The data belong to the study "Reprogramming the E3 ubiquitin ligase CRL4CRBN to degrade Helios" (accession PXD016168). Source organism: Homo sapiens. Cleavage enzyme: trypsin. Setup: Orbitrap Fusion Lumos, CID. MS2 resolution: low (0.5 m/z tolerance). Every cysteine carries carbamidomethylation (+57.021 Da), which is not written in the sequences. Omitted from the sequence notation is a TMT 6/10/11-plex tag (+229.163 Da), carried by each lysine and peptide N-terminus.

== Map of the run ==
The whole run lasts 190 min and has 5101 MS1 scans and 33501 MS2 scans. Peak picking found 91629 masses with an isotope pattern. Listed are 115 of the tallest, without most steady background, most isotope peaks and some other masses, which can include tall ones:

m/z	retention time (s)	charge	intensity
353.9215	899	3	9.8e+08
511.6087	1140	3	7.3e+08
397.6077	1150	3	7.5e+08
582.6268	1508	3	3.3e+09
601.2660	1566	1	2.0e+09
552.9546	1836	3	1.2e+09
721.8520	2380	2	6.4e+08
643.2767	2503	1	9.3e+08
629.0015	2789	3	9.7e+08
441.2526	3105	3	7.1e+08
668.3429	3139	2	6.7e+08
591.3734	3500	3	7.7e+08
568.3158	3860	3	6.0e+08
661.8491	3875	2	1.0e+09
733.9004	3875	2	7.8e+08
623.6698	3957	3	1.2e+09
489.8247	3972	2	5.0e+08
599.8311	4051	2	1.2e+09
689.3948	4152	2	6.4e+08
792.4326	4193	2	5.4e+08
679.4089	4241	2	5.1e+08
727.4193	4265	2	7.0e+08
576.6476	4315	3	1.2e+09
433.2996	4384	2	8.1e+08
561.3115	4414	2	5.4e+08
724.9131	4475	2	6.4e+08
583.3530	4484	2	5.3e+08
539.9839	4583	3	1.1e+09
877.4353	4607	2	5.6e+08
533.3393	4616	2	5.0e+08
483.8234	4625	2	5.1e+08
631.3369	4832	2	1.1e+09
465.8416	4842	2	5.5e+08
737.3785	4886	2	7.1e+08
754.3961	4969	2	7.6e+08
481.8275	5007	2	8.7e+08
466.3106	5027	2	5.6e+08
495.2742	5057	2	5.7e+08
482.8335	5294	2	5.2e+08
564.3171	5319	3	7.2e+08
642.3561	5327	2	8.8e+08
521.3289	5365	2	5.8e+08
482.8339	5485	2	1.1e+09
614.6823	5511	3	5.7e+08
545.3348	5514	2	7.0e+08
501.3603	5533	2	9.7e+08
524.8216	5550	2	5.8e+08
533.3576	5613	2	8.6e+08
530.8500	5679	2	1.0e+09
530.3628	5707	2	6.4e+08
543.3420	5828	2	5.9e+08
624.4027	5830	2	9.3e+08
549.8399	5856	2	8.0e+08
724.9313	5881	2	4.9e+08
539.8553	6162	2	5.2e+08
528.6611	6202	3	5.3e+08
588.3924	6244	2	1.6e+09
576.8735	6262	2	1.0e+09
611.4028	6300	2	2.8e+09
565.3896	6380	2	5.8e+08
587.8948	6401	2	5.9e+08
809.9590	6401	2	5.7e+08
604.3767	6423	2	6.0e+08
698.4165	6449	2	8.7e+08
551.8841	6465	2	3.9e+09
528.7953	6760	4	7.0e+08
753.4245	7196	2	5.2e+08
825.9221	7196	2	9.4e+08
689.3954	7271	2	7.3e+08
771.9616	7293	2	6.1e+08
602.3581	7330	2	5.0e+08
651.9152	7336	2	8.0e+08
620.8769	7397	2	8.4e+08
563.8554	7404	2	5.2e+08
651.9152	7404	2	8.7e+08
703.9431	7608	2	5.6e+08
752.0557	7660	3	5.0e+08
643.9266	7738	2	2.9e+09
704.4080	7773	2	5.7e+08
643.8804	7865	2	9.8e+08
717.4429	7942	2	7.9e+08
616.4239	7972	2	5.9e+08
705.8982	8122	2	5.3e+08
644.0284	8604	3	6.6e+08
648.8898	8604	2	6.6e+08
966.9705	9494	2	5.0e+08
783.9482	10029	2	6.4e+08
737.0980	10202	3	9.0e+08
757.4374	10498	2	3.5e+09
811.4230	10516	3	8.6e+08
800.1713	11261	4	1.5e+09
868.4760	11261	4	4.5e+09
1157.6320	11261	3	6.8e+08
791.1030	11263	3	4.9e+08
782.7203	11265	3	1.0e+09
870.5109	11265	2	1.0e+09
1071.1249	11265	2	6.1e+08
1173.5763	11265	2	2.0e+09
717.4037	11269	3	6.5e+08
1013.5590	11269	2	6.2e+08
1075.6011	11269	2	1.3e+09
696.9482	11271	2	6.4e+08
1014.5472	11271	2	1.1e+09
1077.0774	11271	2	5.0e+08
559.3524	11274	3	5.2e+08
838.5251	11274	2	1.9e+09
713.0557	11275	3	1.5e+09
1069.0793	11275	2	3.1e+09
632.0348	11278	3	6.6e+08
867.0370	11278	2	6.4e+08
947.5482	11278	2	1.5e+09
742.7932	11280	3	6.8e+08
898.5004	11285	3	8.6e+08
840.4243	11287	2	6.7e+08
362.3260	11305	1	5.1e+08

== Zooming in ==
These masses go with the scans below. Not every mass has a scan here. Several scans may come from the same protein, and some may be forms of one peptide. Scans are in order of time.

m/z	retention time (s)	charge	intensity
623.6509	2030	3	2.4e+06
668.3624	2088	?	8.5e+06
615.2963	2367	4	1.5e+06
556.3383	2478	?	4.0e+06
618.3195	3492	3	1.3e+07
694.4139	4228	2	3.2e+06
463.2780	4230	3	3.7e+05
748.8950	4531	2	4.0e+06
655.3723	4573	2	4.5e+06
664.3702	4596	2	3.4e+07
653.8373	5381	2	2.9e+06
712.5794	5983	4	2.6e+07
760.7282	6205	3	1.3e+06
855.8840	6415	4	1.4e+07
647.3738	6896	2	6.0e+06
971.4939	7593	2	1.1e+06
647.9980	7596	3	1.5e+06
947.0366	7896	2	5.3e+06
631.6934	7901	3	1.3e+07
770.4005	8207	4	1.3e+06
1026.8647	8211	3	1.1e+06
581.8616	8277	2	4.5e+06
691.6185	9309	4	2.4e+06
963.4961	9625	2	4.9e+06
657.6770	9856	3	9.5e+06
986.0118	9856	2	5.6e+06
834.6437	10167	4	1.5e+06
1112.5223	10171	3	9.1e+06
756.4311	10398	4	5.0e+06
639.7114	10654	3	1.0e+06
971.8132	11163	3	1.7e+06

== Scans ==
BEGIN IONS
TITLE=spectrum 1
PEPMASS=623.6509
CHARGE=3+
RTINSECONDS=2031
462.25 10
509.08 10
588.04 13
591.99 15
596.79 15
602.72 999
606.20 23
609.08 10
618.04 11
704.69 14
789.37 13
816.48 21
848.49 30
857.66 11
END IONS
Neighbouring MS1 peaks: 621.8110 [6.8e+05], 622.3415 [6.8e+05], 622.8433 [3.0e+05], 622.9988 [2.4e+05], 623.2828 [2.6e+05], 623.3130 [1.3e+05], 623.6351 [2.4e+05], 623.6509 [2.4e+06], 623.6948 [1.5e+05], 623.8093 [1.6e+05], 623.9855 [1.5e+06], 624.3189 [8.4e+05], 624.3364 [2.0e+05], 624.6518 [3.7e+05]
Interpretation: EFAVTM[Oxidation]RPTEASER
Match confidence: low, 60%
Lower-ranked matches: none in contention
From: Docking protein 2 (DOK2, O60496), if the peptide is right
Annotated peaks: no ion series assigned

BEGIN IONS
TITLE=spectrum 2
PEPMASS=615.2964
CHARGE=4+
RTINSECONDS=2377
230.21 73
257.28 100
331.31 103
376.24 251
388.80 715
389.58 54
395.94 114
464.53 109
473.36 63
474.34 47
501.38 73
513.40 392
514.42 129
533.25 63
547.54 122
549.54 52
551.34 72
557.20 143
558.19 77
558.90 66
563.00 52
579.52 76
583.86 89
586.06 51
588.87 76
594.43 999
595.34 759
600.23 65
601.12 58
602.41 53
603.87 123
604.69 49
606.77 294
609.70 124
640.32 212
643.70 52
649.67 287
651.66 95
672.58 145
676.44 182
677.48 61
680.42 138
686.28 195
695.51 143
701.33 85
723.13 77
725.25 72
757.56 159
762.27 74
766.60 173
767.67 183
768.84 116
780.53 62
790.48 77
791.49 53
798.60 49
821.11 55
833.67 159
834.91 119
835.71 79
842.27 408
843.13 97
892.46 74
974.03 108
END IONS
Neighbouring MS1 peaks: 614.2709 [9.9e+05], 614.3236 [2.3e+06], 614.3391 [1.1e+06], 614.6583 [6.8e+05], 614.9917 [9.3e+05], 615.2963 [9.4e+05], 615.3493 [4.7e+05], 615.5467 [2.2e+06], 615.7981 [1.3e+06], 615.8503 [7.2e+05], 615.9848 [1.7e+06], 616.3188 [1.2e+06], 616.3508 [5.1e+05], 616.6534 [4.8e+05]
Interpretation: CRDDSFFGETSHNYHK
Match confidence: very high, 99%
Lower-ranked matches: none in contention
From: Matrin-3 (MATR3, P43243)
Annotated peaks:
* 257.28 = y2 2+
* 331.31 = b3 2+
* 376.24 = y1
* 388.80 = b4 2+
* 395.94 = y4 2+
* 464.53 = y5 2+
* 513.40 = y2
* 514.42 = y2 iso1
* 557.20 = b12 3+
* 651.66 = y9 2+
* 672.58 = b9 2+
* 676.44 = y3
* 677.48 = y3 iso1
* 723.13 = b10 2+
* 757.56 = b11-H2O 2+
* 766.60 = b11 2+
* 790.48 = y4
* 798.60 = y11 2+
* 842.27 = y12 2+

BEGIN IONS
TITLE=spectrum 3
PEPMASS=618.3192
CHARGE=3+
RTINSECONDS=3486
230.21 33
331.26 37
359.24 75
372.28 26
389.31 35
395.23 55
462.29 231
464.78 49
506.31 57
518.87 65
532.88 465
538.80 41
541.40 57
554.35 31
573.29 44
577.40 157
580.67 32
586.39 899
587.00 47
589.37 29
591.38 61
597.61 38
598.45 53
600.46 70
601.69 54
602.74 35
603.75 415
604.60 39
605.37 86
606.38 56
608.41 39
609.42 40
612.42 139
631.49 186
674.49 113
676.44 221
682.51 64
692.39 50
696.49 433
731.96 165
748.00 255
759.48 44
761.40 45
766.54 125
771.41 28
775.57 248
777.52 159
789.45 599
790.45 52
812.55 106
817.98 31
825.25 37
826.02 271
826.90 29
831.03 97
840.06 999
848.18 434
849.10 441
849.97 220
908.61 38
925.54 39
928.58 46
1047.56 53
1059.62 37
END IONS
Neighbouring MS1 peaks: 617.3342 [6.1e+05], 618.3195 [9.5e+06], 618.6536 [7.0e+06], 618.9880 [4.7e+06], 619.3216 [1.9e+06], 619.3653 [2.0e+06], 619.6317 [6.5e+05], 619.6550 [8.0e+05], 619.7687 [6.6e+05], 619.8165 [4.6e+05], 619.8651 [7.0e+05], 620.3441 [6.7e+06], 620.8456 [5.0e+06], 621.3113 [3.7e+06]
Interpretation: EFAVTMRPTEASER
Match confidence: very high, 99%
Lower-ranked matches: none in contention
From: Docking protein 2 (DOK2, O60496)
Annotated peaks:
* 331.26 = a1
* 359.24 = b1
* 395.23 = y7 2+
* 462.29 = y4
* 506.31 = b2
* 532.88 = b7 2+
* 538.80 = y9 2+
* 573.29 = y5-H2O
* 577.40 = b3
* 589.37 = y10 2+
* 591.38 = y5
* 612.42 = parent-H2O 3+
* 674.49 = y12 2+
* 676.44 = b4
* 692.39 = y6
* 696.49 = b10 2+
* 731.96 = b11 2+
* 748.00 = y13 2+
* 759.48 = b5-H2O
* 766.54 = b12-H2O 2+
* 771.41 = y7-H2O
* 775.57 = b12 2+
* 777.52 = b5
* 789.45 = y7
* 790.45 = y7 iso1
* 831.03 = b13-H2O 2+
* 840.06 = b13 2+
* 908.61 = b6
* 1047.56 = b7-NH3

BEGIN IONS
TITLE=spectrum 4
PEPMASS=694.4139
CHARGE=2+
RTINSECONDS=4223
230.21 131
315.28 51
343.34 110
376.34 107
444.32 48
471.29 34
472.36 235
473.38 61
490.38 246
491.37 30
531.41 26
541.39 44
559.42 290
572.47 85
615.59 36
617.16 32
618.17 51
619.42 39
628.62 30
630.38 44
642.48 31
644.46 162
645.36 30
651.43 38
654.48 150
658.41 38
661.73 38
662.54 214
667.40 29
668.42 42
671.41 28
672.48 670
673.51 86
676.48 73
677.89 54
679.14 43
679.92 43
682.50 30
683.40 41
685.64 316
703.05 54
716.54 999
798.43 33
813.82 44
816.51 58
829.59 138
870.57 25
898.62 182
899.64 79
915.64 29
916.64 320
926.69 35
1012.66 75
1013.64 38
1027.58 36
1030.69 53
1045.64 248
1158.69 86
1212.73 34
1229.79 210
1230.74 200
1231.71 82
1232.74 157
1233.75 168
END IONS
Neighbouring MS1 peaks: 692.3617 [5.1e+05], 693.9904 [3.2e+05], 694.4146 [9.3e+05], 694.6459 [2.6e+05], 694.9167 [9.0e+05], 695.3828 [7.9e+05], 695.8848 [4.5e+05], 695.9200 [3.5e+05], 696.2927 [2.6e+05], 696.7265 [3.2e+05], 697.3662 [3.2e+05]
Interpretation: LESLPENK
Match confidence: very high, 99%
Lower-ranked matches: none in contention
From: Lysine-specific demethylase 2B (KDM2B, Q8NHM5)
Annotated peaks:
* 315.28 = a1
* 343.34 = b1
* 376.34 = y1
* 444.32 = a2
* 472.36 = b2
* 490.38 = y2
* 491.37 = y2 iso1
* 531.41 = a3
* 541.39 = b3-H2O
* 559.42 = b3
* 619.42 = y3
* 644.46 = a4
* 654.48 = b4-H2O
* 672.48 = b4
* 673.51 = b4 iso1
* 685.64 = parent-H2O 2+
* 716.54 = y4
* 829.59 = y5
* 870.57 = a6
* 898.62 = b6
* 916.64 = y6
* 1012.66 = b7
* 1013.64 = b7 iso1
* 1027.58 = y7-H2O
* 1045.64 = y7

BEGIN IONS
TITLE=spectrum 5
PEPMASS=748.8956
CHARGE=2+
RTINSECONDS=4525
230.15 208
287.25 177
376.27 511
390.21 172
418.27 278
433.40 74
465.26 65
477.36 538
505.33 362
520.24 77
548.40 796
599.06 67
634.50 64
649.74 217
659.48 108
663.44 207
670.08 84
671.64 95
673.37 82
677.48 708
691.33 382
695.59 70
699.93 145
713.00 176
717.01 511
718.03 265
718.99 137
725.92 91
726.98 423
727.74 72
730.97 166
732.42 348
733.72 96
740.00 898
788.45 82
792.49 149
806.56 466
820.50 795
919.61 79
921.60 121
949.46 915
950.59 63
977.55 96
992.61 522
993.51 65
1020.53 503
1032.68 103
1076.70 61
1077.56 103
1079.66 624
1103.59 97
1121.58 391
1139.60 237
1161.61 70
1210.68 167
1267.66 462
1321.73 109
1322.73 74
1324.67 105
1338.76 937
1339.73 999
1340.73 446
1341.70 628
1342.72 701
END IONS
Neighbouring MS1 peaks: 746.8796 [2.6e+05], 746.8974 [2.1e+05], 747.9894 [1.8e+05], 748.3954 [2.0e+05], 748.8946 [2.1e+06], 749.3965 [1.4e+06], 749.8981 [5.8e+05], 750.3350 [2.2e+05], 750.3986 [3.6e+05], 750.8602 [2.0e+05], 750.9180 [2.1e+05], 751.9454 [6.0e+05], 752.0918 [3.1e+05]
Interpretation: GMSWEEATK
Match confidence: very high, 99%
Lower-ranked matches: none in contention
From: Protein strawberry notch homolog 1 (SBNO1, A3KN83)
Annotated peaks:
* 287.25 = b1
* 376.27 = y1
* 390.21 = a2
* 418.27 = b2
* 477.36 = y2 or a3
* 505.33 = b3
* 548.40 = y3
* 659.48 = y4-H2O
* 663.44 = a4
* 673.37 = b4-H2O
* 677.48 = y4
* 691.33 = b4
* 740.00 = parent-H2O 2+
* 788.45 = y5-H2O
* 792.49 = a5
* 806.56 = y5
* 820.50 = b5
* 949.46 = b6
* 950.59 = b6 iso1
* 992.61 = y6
* 993.51 = y6 iso1
* 1020.53 = b7
* 1079.66 = y7
* 1103.59 = b8-H2O
* 1121.58 = b8
* 1210.68 = y8

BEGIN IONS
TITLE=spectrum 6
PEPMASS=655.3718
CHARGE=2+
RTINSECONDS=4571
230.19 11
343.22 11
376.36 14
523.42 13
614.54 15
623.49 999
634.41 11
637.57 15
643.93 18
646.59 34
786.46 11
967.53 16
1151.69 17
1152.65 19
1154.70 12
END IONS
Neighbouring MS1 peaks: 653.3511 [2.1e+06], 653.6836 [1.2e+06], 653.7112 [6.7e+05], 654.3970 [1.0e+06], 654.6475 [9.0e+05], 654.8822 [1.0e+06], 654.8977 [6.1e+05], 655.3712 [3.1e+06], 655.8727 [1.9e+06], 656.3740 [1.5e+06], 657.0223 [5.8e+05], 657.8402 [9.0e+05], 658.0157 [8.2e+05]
Interpretation: LGSWM[Oxidation]NK
Match confidence: high, 90%
Lower-ranked matches: none in contention
From: E3 ubiquitin-protein ligase UBR1 (UBR1, Q8IWV7)
Annotated peaks:
* 376.36 = y1
* 646.59 = parent-H2O 2+

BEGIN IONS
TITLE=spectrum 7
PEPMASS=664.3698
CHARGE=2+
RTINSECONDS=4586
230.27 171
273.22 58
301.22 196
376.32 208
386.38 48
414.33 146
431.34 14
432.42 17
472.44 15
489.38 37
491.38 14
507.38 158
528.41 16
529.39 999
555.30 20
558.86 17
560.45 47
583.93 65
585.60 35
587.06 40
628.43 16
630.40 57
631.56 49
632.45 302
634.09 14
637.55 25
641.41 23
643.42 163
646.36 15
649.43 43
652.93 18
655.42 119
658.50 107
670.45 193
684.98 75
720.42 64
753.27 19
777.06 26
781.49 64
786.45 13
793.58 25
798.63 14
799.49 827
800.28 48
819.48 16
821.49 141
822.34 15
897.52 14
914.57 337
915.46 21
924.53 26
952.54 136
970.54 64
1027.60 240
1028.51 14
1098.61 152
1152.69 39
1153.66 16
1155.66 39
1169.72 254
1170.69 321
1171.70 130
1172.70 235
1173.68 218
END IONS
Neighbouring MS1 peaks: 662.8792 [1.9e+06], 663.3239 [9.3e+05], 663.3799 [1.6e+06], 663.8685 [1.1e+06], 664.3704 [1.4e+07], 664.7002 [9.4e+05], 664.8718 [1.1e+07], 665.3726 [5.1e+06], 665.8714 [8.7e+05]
Interpretation: AIDEYMK
Match confidence: very high, 99%
Lower-ranked matches: none in contention
From: RAS protein activator like-3 (RASAL3, Q86YV0)
Annotated peaks:
* 273.22 = a1
* 301.22 = b1
* 376.32 = y1
* 386.38 = a2
* 414.33 = b2
* 489.38 = y2-H2O
* 507.38 = y2
* 529.39 = b3
* 630.40 = a4
* 641.41 = b4-NH3
* 655.42 = parent-H2O 2+
* 658.50 = b4
* 670.45 = y3
* 781.49 = y4-H2O
* 793.58 = a5
* 799.49 = y4
* 821.49 = b5
* 822.34 = b5 iso1
* 914.57 = y5
* 915.46 = y5 iso1
* 924.53 = a6
* 952.54 = b6
* 1027.60 = y6
* 1028.51 = y6 iso1

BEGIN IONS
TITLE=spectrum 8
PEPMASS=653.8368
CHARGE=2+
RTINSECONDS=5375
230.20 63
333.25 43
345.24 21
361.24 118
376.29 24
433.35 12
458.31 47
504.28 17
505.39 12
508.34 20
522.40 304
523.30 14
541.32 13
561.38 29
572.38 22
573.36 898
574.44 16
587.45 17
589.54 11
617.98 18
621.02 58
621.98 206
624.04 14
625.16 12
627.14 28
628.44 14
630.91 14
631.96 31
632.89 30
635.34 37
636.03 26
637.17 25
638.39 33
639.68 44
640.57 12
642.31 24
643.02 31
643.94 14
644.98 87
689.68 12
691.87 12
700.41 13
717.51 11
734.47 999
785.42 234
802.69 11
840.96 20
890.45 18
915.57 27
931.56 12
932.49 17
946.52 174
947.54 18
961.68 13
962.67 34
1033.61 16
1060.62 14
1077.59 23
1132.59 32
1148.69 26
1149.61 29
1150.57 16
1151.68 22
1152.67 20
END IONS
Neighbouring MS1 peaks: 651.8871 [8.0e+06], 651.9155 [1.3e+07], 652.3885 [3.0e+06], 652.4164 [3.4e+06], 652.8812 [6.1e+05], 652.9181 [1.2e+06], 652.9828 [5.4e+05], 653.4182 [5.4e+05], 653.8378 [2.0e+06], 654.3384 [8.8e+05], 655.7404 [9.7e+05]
Interpretation: MPDPDFTVR
Match confidence: very high, 99%
Lower-ranked matches: none in contention
From: Lysine-specific demethylase 2B (KDM2B, Q8NHM5)
Annotated peaks:
* 333.25 = a1
* 361.24 = b1
* 458.31 = b2
* 522.40 = y4
* 523.30 = y4 iso1
* 573.36 = b3
* 574.44 = b3 iso1
* 642.31 = a4
* 644.98 = parent-H2O 2+
* 734.47 = y6
* 785.42 = b5
* 932.49 = b6
* 946.52 = y8
* 947.54 = y8 iso1
* 1132.59 = b8

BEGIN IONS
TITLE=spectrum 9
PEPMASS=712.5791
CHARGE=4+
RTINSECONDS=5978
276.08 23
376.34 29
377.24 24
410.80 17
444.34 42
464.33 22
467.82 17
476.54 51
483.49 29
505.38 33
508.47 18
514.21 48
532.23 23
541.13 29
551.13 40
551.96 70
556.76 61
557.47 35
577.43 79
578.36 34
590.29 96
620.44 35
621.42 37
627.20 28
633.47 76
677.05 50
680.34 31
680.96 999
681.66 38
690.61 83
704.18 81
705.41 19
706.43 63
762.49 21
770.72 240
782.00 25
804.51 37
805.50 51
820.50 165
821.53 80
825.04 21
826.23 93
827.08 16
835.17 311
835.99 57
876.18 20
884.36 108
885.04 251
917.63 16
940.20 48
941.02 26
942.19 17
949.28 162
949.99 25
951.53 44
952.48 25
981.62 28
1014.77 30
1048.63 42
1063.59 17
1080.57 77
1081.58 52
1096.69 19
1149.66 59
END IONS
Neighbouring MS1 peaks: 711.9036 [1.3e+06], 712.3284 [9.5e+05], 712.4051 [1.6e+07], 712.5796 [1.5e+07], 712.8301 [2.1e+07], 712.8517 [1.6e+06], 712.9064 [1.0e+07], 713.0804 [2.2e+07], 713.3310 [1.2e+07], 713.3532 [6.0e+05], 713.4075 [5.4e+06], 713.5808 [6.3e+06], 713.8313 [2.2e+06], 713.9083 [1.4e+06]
Interpretation: SFLENMEVECNYHCYHEK
Match confidence: very high, 99%
Lower-ranked matches: none in contention
From: Cytochrome c oxidase assembly factor 7 (COA7, Q96BR5)
Annotated peaks:
* 376.34 = y1
* 464.33 = b2
* 505.38 = y2
* 577.43 = b3
* 578.36 = b3 iso1
* 590.29 = y11 3+ or b8 2+
* 690.61 = y8 2+
* 706.43 = b4
* 770.72 = y9 2+
* 805.50 = y4
* 820.50 = b5
* 821.53 = b5 iso1
* 826.23 = y10-H2O 2+ or y10-NH3 2+
* 835.17 = y10 2+
* 884.36 = y11 2+
* 949.28 = y12 2+
* 951.53 = b6
* 952.48 = b6 iso1
* 1080.57 = b7
* 1081.58 = b7 iso1

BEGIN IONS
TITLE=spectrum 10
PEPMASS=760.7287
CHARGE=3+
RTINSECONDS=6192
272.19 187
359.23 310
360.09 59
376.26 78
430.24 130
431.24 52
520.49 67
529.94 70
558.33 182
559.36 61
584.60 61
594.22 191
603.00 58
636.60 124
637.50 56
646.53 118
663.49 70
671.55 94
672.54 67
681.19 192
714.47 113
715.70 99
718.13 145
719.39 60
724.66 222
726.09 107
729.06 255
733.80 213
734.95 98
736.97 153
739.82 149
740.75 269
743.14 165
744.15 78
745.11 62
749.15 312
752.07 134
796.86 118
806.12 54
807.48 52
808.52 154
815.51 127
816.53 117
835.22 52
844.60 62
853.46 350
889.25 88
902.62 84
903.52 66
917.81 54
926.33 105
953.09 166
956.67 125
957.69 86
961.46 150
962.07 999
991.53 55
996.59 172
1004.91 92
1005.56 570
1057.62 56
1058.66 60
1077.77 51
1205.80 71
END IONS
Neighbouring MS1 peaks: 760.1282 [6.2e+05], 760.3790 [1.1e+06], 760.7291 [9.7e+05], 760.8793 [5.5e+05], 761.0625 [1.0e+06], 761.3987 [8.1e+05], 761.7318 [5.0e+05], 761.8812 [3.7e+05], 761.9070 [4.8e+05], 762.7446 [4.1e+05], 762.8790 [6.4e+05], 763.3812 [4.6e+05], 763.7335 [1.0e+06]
Interpretation: LQLDGSLTM[Oxidation]SSSGSLQASPR
Match confidence: very high, 99%
Lower-ranked matches: none in contention
From: Enhancer of mRNA-decapping protein 4 (EDC4, Q6P2E9)
Annotated peaks:
* 272.19 = y2
* 359.23 = y3
* 360.09 = y3 iso1
* 430.24 = y4
* 431.24 = y4 iso1
* 558.33 = y5
* 559.36 = y5 iso1
* 646.53 = b10 2+
* 671.55 = y6
* 719.39 = y14 2+
* 733.80 = b12 2+
* 815.51 = y8 or a6
* 902.62 = y9
* 926.33 = b16 2+
* 956.67 = b7
* 957.69 = b7 iso1
* 961.46 = b17 2+
* 1004.91 = b18 2+
* 1057.62 = b8

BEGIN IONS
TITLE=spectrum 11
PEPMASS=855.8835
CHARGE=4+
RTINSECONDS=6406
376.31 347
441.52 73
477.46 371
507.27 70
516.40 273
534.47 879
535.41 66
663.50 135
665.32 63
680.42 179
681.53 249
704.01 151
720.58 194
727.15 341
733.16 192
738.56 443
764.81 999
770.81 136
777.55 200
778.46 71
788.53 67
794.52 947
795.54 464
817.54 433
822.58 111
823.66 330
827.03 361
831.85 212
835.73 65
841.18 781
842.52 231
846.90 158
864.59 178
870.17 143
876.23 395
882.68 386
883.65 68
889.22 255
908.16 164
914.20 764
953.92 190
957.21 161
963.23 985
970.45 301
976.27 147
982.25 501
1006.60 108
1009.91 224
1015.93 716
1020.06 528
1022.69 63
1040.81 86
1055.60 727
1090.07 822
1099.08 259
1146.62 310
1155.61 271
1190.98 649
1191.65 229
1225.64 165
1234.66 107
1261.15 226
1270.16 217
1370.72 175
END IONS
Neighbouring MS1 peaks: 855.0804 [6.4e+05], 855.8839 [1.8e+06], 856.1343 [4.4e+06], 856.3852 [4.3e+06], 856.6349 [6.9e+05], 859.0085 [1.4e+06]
Interpretation: DS[Phospho]QDASAEQSDHDDEVASLASASGGFGTK
Match confidence: low, 45%
Lower-ranked matches: DSQDAS[Phospho]AEQSDHDDEVASLASASGGFGTK [low, 40%]; DSQDASAEQS[Phospho]DHDDEVASLASASGGFGTK [very low, 10%]
Too few site-determining ions to place the modification firmly.
From: Enhancer of mRNA-decapping protein 4 (EDC4, Q6P2E9)
Annotated peaks, assuming the first:
* 376.31 = y1
* 477.46 = y2
* 516.40 = y3-H2O
* 534.47 = y3
* 535.41 = y3 iso1
* 663.50 = y4-H2O
* 681.53 = y4
* 720.58 = y5-H2O
* 738.56 = y5
* 777.55 = y6-H2O
* 778.46 = y6-H2O iso1
* 795.54 = y6
* 831.85 = parent-H3PO4 4+
* 864.59 = y7-H2O
* 882.68 = y7
* 883.65 = y7 iso1
* 970.45 = b15 2+
* 1006.60 = b17-H3PO4 2+
* 1020.06 = b16 2+
* 1022.69 = y9-H2O
* 1040.81 = y9
* 1055.60 = b17 2+
* 1090.07 = b18-H2O 2+ or y20 2+
* 1099.08 = b18 2+
* 1155.61 = b19 2+
* 1190.98 = b20 2+
* 1225.64 = b21-H2O 2+
* 1234.66 = b21 2+
* 1261.15 = b22-H2O 2+
* 1270.16 = b22 2+
* 1370.72 = b25 2+

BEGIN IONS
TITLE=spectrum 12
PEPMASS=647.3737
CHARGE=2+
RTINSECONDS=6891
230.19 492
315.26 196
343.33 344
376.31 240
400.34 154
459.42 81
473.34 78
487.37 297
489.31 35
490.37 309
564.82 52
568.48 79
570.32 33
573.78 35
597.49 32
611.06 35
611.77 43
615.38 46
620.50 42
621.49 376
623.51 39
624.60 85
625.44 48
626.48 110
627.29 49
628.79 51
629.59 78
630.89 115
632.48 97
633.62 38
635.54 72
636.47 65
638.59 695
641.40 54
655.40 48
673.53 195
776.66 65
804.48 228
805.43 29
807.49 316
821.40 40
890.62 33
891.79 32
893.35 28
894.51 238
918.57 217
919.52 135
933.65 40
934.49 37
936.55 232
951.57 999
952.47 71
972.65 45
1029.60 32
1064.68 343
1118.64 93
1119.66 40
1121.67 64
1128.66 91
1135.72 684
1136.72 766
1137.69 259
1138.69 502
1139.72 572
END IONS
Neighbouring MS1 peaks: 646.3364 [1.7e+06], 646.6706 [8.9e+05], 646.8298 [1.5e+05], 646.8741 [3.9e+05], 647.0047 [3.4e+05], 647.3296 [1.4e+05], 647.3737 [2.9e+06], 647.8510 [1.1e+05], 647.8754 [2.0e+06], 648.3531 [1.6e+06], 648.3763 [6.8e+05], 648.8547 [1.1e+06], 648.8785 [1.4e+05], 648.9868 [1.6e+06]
Interpretation: LGSWMNK
Match confidence: very high, 99%
Lower-ranked matches: none in contention
From: E3 ubiquitin-protein ligase UBR1 (UBR1, Q8IWV7)
Annotated peaks:
* 315.26 = a1
* 343.33 = b1
* 376.31 = y1
* 400.34 = b2
* 459.42 = a3
* 473.34 = y2-NH3
* 487.37 = b3
* 490.37 = y2
* 621.49 = y3
* 638.59 = parent-H2O 2+
* 655.40 = b4-H2O
* 673.53 = b4
* 804.48 = b5
* 805.43 = b5 iso1
* 807.49 = y4
* 890.62 = a6
* 894.51 = y5
* 918.57 = b6
* 919.52 = b6 iso1
* 933.65 = y6-H2O
* 951.57 = y6
* 952.47 = y6 iso1

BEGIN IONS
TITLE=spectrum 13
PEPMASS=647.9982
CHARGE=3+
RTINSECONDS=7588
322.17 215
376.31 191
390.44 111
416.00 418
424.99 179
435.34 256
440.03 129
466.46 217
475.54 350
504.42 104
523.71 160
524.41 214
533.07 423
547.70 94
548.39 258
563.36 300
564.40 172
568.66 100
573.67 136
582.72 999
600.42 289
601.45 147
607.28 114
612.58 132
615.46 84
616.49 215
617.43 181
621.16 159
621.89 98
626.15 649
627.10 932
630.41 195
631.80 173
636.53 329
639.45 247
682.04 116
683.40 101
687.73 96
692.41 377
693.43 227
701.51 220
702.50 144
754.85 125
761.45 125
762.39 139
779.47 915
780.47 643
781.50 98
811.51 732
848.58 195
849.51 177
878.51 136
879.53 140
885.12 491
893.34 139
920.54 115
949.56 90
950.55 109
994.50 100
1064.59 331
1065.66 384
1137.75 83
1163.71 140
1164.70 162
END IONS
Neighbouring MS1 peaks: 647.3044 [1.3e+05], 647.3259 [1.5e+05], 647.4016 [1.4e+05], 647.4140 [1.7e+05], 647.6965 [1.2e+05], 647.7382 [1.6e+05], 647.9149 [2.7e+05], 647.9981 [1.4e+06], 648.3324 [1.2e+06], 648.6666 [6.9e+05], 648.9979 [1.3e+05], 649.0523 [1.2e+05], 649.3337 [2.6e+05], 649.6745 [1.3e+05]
Interpretation: QEITFTDVSEQLM[Oxidation]R
Match confidence: very high, 99%
Lower-ranked matches: none in contention
From: Zinc finger protein 148 (ZNF148, Q9UQR1)
Annotated peaks:
* 322.17 = y2
* 390.44 = y6 2+
* 435.34 = y3
* 440.03 = y7 2+
* 533.07 = b7 2+
* 563.36 = y4
* 582.72 = b8 2+
* 600.42 = b3
* 601.45 = b3 iso1
* 626.15 = b9 2+
* 692.41 = y5
* 701.51 = b4
* 761.45 = y6-H2O
* 762.39 = y6-NH3
* 779.47 = y6
* 848.58 = b5
* 878.51 = y7
* 949.56 = b6
* 1064.59 = b7
* 1163.71 = b8

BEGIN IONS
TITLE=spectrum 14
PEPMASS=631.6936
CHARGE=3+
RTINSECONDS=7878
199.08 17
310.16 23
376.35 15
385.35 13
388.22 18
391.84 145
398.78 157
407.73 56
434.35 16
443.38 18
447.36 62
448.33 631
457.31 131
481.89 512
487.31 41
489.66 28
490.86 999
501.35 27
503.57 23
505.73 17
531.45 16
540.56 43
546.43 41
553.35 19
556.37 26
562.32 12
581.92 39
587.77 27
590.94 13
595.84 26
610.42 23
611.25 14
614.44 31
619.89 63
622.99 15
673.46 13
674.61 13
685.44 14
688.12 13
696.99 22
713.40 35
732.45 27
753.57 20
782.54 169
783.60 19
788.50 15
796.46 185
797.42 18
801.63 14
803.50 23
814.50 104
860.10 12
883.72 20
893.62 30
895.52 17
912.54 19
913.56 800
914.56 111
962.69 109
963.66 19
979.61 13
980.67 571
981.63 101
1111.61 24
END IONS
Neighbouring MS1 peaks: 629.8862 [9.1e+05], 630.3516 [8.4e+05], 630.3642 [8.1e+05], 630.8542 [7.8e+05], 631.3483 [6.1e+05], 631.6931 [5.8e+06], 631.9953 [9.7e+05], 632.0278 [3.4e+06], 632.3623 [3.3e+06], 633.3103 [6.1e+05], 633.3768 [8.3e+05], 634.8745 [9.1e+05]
Interpretation: QEPETVPTPALLNVR
Match confidence: very high, 99%
Lower-ranked matches: none in contention
From: Protein strawberry notch homolog 1 (SBNO1, A3KN83)
Annotated peaks:
* 391.84 = y7 2+
* 457.31 = b6 2+
* 481.89 = y9-H2O 2+
* 487.31 = b2
* 490.86 = y9 2+
* 501.35 = y4
* 540.56 = y10 2+
* 581.92 = y11-H2O 2+
* 595.84 = b9-H2O 2+
* 614.44 = y5
* 696.99 = b11 2+
* 713.40 = b4
* 753.57 = b12 2+
* 782.54 = y7
* 783.60 = y7 iso1
* 796.46 = b5-H2O
* 797.42 = b5-H2O iso1
* 814.50 = b5
* 913.56 = b6
* 914.56 = b6 iso1
* 962.69 = y9-H2O
* 963.66 = y9-H2O iso1
* 980.67 = y9
* 981.63 = y9 iso1
* 1111.61 = b8

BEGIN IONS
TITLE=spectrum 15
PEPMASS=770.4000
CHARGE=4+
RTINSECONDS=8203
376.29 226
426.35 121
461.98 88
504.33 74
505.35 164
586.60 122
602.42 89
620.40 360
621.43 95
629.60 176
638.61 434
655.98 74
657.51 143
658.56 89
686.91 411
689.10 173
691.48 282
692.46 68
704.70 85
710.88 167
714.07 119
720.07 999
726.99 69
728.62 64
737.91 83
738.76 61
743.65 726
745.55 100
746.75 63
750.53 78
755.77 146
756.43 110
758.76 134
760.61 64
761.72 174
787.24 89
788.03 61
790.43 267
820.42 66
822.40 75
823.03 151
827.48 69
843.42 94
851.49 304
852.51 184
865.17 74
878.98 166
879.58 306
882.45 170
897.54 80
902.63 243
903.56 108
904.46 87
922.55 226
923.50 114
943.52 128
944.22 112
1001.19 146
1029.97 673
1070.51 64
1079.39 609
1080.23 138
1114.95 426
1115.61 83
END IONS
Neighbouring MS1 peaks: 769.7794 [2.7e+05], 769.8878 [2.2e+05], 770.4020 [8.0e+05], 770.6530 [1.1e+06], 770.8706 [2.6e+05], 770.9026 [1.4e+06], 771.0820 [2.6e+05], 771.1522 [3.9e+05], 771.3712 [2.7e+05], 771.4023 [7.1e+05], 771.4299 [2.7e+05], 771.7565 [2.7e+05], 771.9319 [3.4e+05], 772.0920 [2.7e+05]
Interpretation: IKEDLEEQEALEDGVACADEK
Match confidence: very high, 99%
Lower-ranked matches: none in contention
From: Small subunit processome component 20 homolog (UTP20, O75691)
Annotated peaks:
* 376.29 = y1
* 426.35 = y5 2+
* 461.98 = y6 2+
* 505.35 = y2
* 602.42 = y3-H2O
* 620.40 = y3
* 621.43 = y3 iso1
* 691.48 = y4
* 692.46 = y4 iso1
* 787.24 = b9 2+
* 822.40 = b10 2+
* 851.49 = y5
* 852.51 = y5 iso1
* 878.98 = b11 2+
* 882.45 = y14 2+
* 922.55 = y6
* 923.50 = y6 iso1
* 943.52 = b12 2+
* 1001.19 = b13 2+
* 1029.97 = b14 2+
* 1079.39 = b15 2+
* 1114.95 = b16 2+

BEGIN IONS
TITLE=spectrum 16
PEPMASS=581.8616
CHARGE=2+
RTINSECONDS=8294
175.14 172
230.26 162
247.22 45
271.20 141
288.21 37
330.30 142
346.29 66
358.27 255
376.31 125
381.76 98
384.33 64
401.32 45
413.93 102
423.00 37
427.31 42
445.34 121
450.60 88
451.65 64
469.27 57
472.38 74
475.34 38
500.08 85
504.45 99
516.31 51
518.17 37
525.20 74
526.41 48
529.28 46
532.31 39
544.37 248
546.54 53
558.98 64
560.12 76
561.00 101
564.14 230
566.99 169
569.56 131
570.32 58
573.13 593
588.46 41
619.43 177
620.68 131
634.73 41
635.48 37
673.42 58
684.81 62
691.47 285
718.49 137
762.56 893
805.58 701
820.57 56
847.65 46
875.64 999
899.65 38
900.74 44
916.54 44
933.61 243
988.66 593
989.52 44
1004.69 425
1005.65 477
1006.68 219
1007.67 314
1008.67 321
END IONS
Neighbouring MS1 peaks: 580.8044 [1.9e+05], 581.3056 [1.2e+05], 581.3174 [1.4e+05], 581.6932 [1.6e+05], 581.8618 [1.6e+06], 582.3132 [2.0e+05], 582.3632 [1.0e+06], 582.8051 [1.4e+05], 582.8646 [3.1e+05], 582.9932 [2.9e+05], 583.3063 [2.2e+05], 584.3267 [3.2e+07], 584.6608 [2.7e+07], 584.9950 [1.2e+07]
Interpretation: QSVFAILR
Match confidence: very high, 99%
Lower-ranked matches: none in contention
From: Small subunit processome component 20 homolog (UTP20, O75691)
Annotated peaks:
* 175.14 = y1
* 271.20 = y2-NH3
* 288.21 = y2
* 330.30 = a1
* 358.27 = b1
* 384.33 = y3-NH3
* 401.32 = y3
* 427.31 = b2-H2O
* 445.34 = b2
* 472.38 = y4
* 516.31 = a3
* 544.37 = b3
* 573.13 = parent-H2O 2+
* 619.43 = y5
* 673.42 = b4-H2O
* 691.47 = b4
* 718.49 = y6
* 762.56 = b5
* 805.58 = y7
* 847.65 = a6
* 875.64 = b6
* 988.66 = b7
* 989.52 = b7 iso1

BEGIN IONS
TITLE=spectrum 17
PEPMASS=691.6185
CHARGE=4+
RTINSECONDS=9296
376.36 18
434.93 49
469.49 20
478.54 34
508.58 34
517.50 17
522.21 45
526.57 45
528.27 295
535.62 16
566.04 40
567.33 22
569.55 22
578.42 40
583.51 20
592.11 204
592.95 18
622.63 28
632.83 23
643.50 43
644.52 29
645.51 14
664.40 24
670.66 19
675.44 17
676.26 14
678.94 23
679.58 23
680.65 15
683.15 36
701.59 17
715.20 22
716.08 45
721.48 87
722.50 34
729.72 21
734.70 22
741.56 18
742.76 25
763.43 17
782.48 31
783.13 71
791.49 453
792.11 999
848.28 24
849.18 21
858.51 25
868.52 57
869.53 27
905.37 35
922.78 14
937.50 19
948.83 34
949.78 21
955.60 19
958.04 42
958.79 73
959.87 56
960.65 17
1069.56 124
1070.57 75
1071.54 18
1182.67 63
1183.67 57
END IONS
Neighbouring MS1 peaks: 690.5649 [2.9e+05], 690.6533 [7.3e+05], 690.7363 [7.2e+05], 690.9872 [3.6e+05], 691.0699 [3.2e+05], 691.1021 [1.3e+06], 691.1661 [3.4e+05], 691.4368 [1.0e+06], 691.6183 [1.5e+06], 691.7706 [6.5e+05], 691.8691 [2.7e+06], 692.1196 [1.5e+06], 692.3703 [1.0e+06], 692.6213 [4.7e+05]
Interpretation: FEGTGFSNIPQLIDHHYTTK
Match confidence: very high, 99%
Lower-ranked matches: none in contention
From: Tyrosine-protein kinase Fer (FER, P16591)
Annotated peaks:
* 528.27 = y11 3+
* 578.42 = y3
* 592.11 = b9 2+
* 664.40 = b4
* 678.94 = y9 2+
* 721.48 = b5
* 722.50 = b5 iso1
* 791.49 = y11 2+
* 848.28 = y12 2+
* 868.52 = b6
* 869.53 = b6 iso1
* 1069.56 = b8
* 1070.57 = b8 iso1
* 1182.67 = b9
* 1183.67 = b9 iso1

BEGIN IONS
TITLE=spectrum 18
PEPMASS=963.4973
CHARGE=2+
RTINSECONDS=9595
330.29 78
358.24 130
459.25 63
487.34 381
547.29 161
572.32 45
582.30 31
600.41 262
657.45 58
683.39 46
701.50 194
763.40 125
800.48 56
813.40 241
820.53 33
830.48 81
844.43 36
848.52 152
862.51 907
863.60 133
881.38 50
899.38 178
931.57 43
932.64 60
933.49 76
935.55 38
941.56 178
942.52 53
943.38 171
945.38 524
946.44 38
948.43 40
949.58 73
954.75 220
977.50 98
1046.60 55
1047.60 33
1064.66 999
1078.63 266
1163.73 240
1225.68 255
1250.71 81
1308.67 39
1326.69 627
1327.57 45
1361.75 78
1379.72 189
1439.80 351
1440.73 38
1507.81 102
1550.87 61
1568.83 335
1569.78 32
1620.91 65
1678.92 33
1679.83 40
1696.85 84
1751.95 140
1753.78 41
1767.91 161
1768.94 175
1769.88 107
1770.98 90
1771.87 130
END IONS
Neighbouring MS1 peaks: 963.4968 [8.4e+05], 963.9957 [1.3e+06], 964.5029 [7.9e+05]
Compared with scan 13, the neutral mass is about 15.99 Da lighter. The peaks in common include scan 13's b3, b4, b5, b6, b7 and b8. Shifted by that mass: scan 13's y4 to 547.29, y6 to 763.40, y7 to 862.51.
Interpretation: QEITFTDVSEQLMR
Match confidence: very high, 99%
Lower-ranked matches: none in contention
From: Zinc finger protein 148 (ZNF148, Q9UQR1)
Annotated peaks:
* 330.29 = a1
* 358.24 = b1
* 459.25 = a2
* 487.34 = b2
* 547.29 = y4
* 572.32 = a3
* 582.30 = b3-H2O
* 600.41 = b3
* 683.39 = b4-H2O
* 701.50 = b4
* 763.40 = y6
* 820.53 = a5
* 830.48 = b5-H2O
* 844.43 = y7-H2O
* 848.52 = b5
* 862.51 = y7
* 863.60 = y7 iso1
* 931.57 = b6-H2O
* 932.64 = b6-NH3
* 949.58 = b6
* 954.75 = parent-H2O 2+
* 977.50 = y8
* 1046.60 = b7-H2O
* 1064.66 = b7
* 1078.63 = y9
* 1163.73 = b8
* 1225.68 = y10
* 1250.71 = b9
* 1308.67 = y11-H2O
* 1326.69 = y11
* 1327.57 = y11 iso1
* 1361.75 = b10-H2O
* 1379.72 = b10
* 1439.80 = y12
* 1440.73 = y12 iso1
* 1507.81 = b11
* 1550.87 = y13-H2O
* 1568.83 = y13
* 1569.78 = y13 iso1
* 1620.91 = b12
* 1751.95 = b13

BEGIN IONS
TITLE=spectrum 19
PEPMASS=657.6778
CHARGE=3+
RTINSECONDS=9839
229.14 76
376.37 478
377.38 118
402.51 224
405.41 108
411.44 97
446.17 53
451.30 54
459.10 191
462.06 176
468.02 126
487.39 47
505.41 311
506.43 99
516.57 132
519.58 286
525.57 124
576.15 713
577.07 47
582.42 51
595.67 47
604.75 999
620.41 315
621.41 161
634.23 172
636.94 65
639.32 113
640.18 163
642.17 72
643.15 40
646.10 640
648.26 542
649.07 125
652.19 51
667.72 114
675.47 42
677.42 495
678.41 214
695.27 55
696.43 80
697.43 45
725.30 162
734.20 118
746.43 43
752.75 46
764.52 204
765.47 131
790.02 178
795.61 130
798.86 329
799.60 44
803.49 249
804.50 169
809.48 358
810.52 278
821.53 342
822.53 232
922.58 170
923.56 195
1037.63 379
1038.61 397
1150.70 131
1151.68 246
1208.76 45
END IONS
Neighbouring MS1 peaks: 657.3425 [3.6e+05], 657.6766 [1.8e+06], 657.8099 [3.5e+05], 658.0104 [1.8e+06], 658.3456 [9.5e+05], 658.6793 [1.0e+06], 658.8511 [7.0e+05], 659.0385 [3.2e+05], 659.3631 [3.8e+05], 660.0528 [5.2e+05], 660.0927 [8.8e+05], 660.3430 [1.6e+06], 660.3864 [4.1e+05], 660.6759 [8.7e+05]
Interpretation: YDMGILDLGSGDEK
Match confidence: very high, 99%
Lower-ranked matches: none in contention
From: Protein strawberry notch homolog 1 (SBNO1, A3KN83)
Annotated peaks:
* 376.37 = y1
* 377.38 = y1 iso1
* 405.41 = b5 2+
* 411.44 = y6 2+
* 462.06 = b6 2+
* 468.02 = y7 2+
* 487.39 = y2-H2O
* 505.41 = y2
* 506.43 = y2 iso1
* 516.57 = y8-H2O 2+
* 519.58 = b7 2+
* 525.57 = y8 2+
* 576.15 = b8 2+
* 604.75 = b9 2+
* 620.41 = y3
* 639.32 = b3
* 648.26 = b10 2+
* 677.42 = y4
* 696.43 = b4
* 697.43 = b4 iso1
* 734.20 = b12 2+
* 746.43 = y5-H2O
* 764.52 = y5
* 765.47 = y5 iso1
* 790.02 = y13 2+
* 798.86 = b13 2+
* 803.49 = y6-H2O
* 809.48 = b5
* 821.53 = y6
* 822.53 = y6 iso1
* 922.58 = b6
* 1037.63 = b7
* 1150.70 = b8

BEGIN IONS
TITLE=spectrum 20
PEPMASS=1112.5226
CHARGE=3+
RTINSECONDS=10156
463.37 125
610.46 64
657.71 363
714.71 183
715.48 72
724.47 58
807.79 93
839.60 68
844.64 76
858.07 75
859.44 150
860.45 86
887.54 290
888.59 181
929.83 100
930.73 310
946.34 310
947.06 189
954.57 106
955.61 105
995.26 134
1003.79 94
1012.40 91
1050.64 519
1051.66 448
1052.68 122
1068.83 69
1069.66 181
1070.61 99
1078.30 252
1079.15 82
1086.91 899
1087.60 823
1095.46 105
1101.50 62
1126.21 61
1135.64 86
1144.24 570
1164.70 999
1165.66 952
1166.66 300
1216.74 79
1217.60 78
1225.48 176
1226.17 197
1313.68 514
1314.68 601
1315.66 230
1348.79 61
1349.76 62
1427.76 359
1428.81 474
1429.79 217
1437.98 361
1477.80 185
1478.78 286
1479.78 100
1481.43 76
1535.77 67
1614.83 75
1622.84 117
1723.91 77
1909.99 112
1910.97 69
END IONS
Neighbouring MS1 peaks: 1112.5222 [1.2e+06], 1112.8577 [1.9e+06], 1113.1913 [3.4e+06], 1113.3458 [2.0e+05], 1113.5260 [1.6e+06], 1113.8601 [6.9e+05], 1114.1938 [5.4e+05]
Interpretation: TSQQNVYNPSEGSTWNPFDDDNFSK
Match confidence: very high, 99%
Lower-ranked matches: none in contention
From: AP2-associated protein kinase 1 (AAK1, Q2M2I8)
Annotated peaks:
* 463.37 = y2
* 610.46 = y3
* 657.71 = y9 2+
* 714.71 = y10 2+
* 724.47 = y4
* 807.79 = y11 2+
* 839.60 = y5
* 858.07 = y12 2+
* 887.54 = b6
* 888.59 = b6 iso1
* 929.83 = y14 2+
* 946.34 = b15-H2O 2+
* 954.57 = y6
* 1012.40 = b16 2+
* 1050.64 = b7
* 1069.66 = y7
* 1070.61 = y7 iso1
* 1086.91 = y17 2+
* 1164.70 = b8
* 1216.74 = y8
* 1225.48 = y19 2+
* 1313.68 = y9
* 1348.79 = b10
* 1349.76 = b10 iso1
* 1427.76 = y10
* 1477.80 = b11

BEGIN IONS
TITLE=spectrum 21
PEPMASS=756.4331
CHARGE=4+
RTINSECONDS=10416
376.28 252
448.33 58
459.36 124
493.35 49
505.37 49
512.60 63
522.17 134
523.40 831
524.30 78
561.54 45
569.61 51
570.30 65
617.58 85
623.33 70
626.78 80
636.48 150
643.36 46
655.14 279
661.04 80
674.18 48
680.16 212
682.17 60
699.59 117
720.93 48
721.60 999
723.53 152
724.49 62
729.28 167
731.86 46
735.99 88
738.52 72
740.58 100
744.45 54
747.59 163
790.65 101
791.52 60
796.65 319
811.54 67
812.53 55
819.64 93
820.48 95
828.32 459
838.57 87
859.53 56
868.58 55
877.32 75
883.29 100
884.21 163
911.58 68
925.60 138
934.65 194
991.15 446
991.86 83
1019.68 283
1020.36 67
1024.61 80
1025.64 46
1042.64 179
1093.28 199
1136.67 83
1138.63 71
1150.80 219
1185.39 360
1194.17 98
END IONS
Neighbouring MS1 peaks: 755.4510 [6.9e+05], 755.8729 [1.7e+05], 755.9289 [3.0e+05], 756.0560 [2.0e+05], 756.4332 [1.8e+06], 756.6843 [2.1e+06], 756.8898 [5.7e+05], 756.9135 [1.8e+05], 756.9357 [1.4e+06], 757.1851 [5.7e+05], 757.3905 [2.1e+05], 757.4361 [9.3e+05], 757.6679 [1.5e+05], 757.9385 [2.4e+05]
Interpretation: EQIVTIGNKPVETIGFDSIM[Oxidation]K
Match confidence: very high, 99%
Lower-ranked matches: none in contention
From: Tubulin-specific chaperone E (TBCE, Q15813)
Annotated peaks:
* 376.28 = y1
* 459.36 = a2
* 493.35 = y6 2+
* 505.37 = y2-H2O
* 523.40 = y2
* 524.30 = y2 iso1
* 636.48 = y3
* 699.59 = b4
* 721.60 = b9 2+
* 723.53 = y4
* 724.49 = y4 iso1
* 819.64 = b11 2+
* 820.48 = y5-H2O
* 838.57 = y5
* 884.21 = b12 2+
* 925.60 = b13-H2O 2+
* 934.65 = b13 2+
* 991.15 = b14 2+
* 1019.68 = b15 2+
* 1024.61 = y7-H2O
* 1042.64 = y7
* 1093.28 = b16 2+
* 1138.63 = y8-NH3
* 1150.80 = b17 2+
* 1185.39 = b18-H2O 2+
* 1194.17 = b18 2+

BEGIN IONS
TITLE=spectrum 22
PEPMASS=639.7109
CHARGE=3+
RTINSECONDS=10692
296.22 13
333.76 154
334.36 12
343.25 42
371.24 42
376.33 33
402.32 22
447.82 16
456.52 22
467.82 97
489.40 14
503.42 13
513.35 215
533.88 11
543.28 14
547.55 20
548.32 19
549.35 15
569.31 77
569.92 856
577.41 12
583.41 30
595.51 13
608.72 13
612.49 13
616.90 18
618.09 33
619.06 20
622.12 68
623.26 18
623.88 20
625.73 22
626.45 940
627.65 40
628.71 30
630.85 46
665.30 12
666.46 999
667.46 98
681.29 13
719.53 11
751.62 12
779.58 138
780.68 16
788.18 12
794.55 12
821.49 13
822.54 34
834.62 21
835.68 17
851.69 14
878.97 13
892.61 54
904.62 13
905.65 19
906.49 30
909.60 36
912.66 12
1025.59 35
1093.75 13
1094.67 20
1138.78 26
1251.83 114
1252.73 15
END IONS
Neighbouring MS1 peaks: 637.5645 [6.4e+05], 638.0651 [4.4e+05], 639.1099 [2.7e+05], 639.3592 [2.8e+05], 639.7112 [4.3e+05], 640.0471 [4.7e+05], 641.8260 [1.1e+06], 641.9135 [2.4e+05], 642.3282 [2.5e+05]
Interpretation: LPPQSCLLLPPTPVR
Match confidence: very high, 99%
Lower-ranked matches: none in contention
From: Small subunit processome component 20 homolog (UTP20, O75691)
Annotated peaks:
* 333.76 = y6 2+
* 343.25 = b1
* 371.24 = y3
* 513.35 = b7 2+
* 569.31 = y5
* 569.92 = b8 2+
* 583.41 = y10 2+
* 626.45 = b9 2+
* 666.46 = y6
* 667.46 = y6 iso1
* 779.58 = y7
* 780.68 = y7 iso1
* 822.54 = b13 2+
* 892.61 = y8
* 1025.59 = b7
* 1138.78 = b8
* 1251.83 = b9

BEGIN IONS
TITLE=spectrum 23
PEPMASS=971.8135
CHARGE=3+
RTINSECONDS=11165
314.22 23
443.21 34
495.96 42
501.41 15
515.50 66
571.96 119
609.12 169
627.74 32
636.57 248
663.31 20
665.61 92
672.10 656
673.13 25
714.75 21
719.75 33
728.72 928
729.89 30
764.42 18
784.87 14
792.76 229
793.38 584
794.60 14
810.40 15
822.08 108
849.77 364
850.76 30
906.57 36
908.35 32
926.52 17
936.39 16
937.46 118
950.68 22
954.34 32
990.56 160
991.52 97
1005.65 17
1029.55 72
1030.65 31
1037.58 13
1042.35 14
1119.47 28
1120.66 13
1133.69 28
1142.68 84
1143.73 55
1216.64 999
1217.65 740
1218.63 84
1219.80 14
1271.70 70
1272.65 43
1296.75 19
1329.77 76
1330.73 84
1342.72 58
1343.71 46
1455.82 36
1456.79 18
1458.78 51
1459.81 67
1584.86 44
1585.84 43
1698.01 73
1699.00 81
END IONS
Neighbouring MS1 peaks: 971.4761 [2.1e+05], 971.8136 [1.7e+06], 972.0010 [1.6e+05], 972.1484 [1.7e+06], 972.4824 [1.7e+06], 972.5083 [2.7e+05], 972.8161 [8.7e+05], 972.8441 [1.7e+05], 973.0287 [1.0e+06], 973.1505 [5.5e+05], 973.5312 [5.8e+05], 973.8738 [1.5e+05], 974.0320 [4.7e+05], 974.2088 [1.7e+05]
Interpretation: IENEENAIEAIELPEPEAM[Oxidation]ELER
Match confidence: high, 90%
Lower-ranked matches: none in contention
From: Small subunit processome component 20 homolog (UTP20, O75691)
Annotated peaks:
* 495.96 = y8 2+
* 571.96 = b8 2+
* 609.12 = y10 2+
* 636.57 = b9 2+
* 665.61 = y11 2+
* 672.10 = b10 2+
* 728.72 = b11 2+
* 764.42 = y6
* 793.38 = b12 2+
* 822.08 = y14 2+
* 849.77 = b13 2+
* 990.56 = y8
* 991.52 = y8 iso1
* 1029.55 = b7
* 1030.65 = b7 iso1
* 1119.47 = y9
* 1120.66 = y9 iso1
* 1142.68 = b8
* 1143.73 = b8 iso1
* 1216.64 = y10
* 1217.65 = y10 iso1
* 1271.70 = b9
* 1272.65 = b9 iso1
* 1329.77 = y11
* 1342.72 = b10
* 1343.71 = b10 iso1
* 1455.82 = b11
* 1456.79 = b11 iso1
* 1458.78 = y12
* 1584.86 = b12
* 1585.84 = b12 iso1
* 1698.01 = b13
* 1699.00 = b13 iso1

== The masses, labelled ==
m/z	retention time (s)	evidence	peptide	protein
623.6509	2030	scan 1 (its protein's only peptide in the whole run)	EFAVTM[Oxidation]RPTEASER (uncertain)	DOK2, if the peptide is right (rests on one peptide)
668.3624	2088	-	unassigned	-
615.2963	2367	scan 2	CRDDSFFGETSHNYHK	MATR3
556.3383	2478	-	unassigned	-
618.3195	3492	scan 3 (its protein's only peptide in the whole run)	EFAVTMRPTEASER	DOK2 (rests on one peptide)
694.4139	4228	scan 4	LESLPENK	KDM2B
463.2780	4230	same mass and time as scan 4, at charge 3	LESLPENK	KDM2B
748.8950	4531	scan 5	GMSWEEATK	SBNO1
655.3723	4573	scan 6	LGSWM[Oxidation]NK	UBR1
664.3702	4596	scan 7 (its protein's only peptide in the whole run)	AIDEYMK	RASAL3 (rests on one peptide)
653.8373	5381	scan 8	MPDPDFTVR	KDM2B
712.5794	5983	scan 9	SFLENMEVECNYHCYHEK	COA7
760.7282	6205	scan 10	LQLDGSLTM[Oxidation]SSSGSLQASPR	EDC4
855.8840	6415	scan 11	DS[Phospho]QDASAEQSDHDDEVASLASASGGFGTK (site uncertain)	EDC4
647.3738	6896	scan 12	LGSWMNK	UBR1
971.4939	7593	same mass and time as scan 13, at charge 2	QEITFTDVSEQLM[Oxidation]R	ZNF148
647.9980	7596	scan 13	QEITFTDVSEQLM[Oxidation]R	ZNF148
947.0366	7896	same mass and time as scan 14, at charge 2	QEPETVPTPALLNVR	SBNO1
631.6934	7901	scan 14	QEPETVPTPALLNVR	SBNO1
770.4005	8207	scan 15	IKEDLEEQEALEDGVACADEK	UTP20
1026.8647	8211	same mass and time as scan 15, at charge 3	IKEDLEEQEALEDGVACADEK	UTP20
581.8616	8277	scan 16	QSVFAILR	UTP20
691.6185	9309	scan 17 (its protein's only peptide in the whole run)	FEGTGFSNIPQLIDHHYTTK	FER (rests on one peptide)
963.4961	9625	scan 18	QEITFTDVSEQLMR	ZNF148
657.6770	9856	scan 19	YDMGILDLGSGDEK	SBNO1
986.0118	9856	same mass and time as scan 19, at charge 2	YDMGILDLGSGDEK	SBNO1
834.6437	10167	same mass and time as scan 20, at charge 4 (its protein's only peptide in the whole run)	TSQQNVYNPSEGSTWNPFDDDNFSK	AAK1 (rests on one peptide)
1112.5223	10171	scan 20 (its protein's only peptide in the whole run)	TSQQNVYNPSEGSTWNPFDDDNFSK	AAK1 (rests on one peptide)
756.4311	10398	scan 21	EQIVTIGNKPVETIGFDSIM[Oxidation]K	TBCE
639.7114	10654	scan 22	LPPQSCLLLPPTPVR	UTP20
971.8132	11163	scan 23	IENEENAIEAIELPEPEAM[Oxidation]ELER	UTP20

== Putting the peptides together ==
- Scans 4 and 8: 2 peptides of Lysine-specific demethylase 2B (KDM2B, Q8NHM5). These scans cover residues 118-126 and 524-531 of its 1336 residues.
- Scans 5, 14 and 19: 3 peptides of Protein strawberry notch homolog 1 (SBNO1, A3KN83). These scans cover residues 65-79, 1142-1155 and 1185-1193 of its 1393 residues.
- Scans 10 and 11: 2 peptides of Enhancer of mRNA-decapping protein 4 (EDC4, Q6P2E9). These scans cover residues 659-678 and 870-898 of its 1401 residues.
- Scans 15, 16, 22 and 23: 4 peptides of Small subunit processome component 20 homolog (UTP20, O75691). These scans cover residues 673-680, 1698-1720, 2053-2067 and 2578-2598 of its 2785 residues.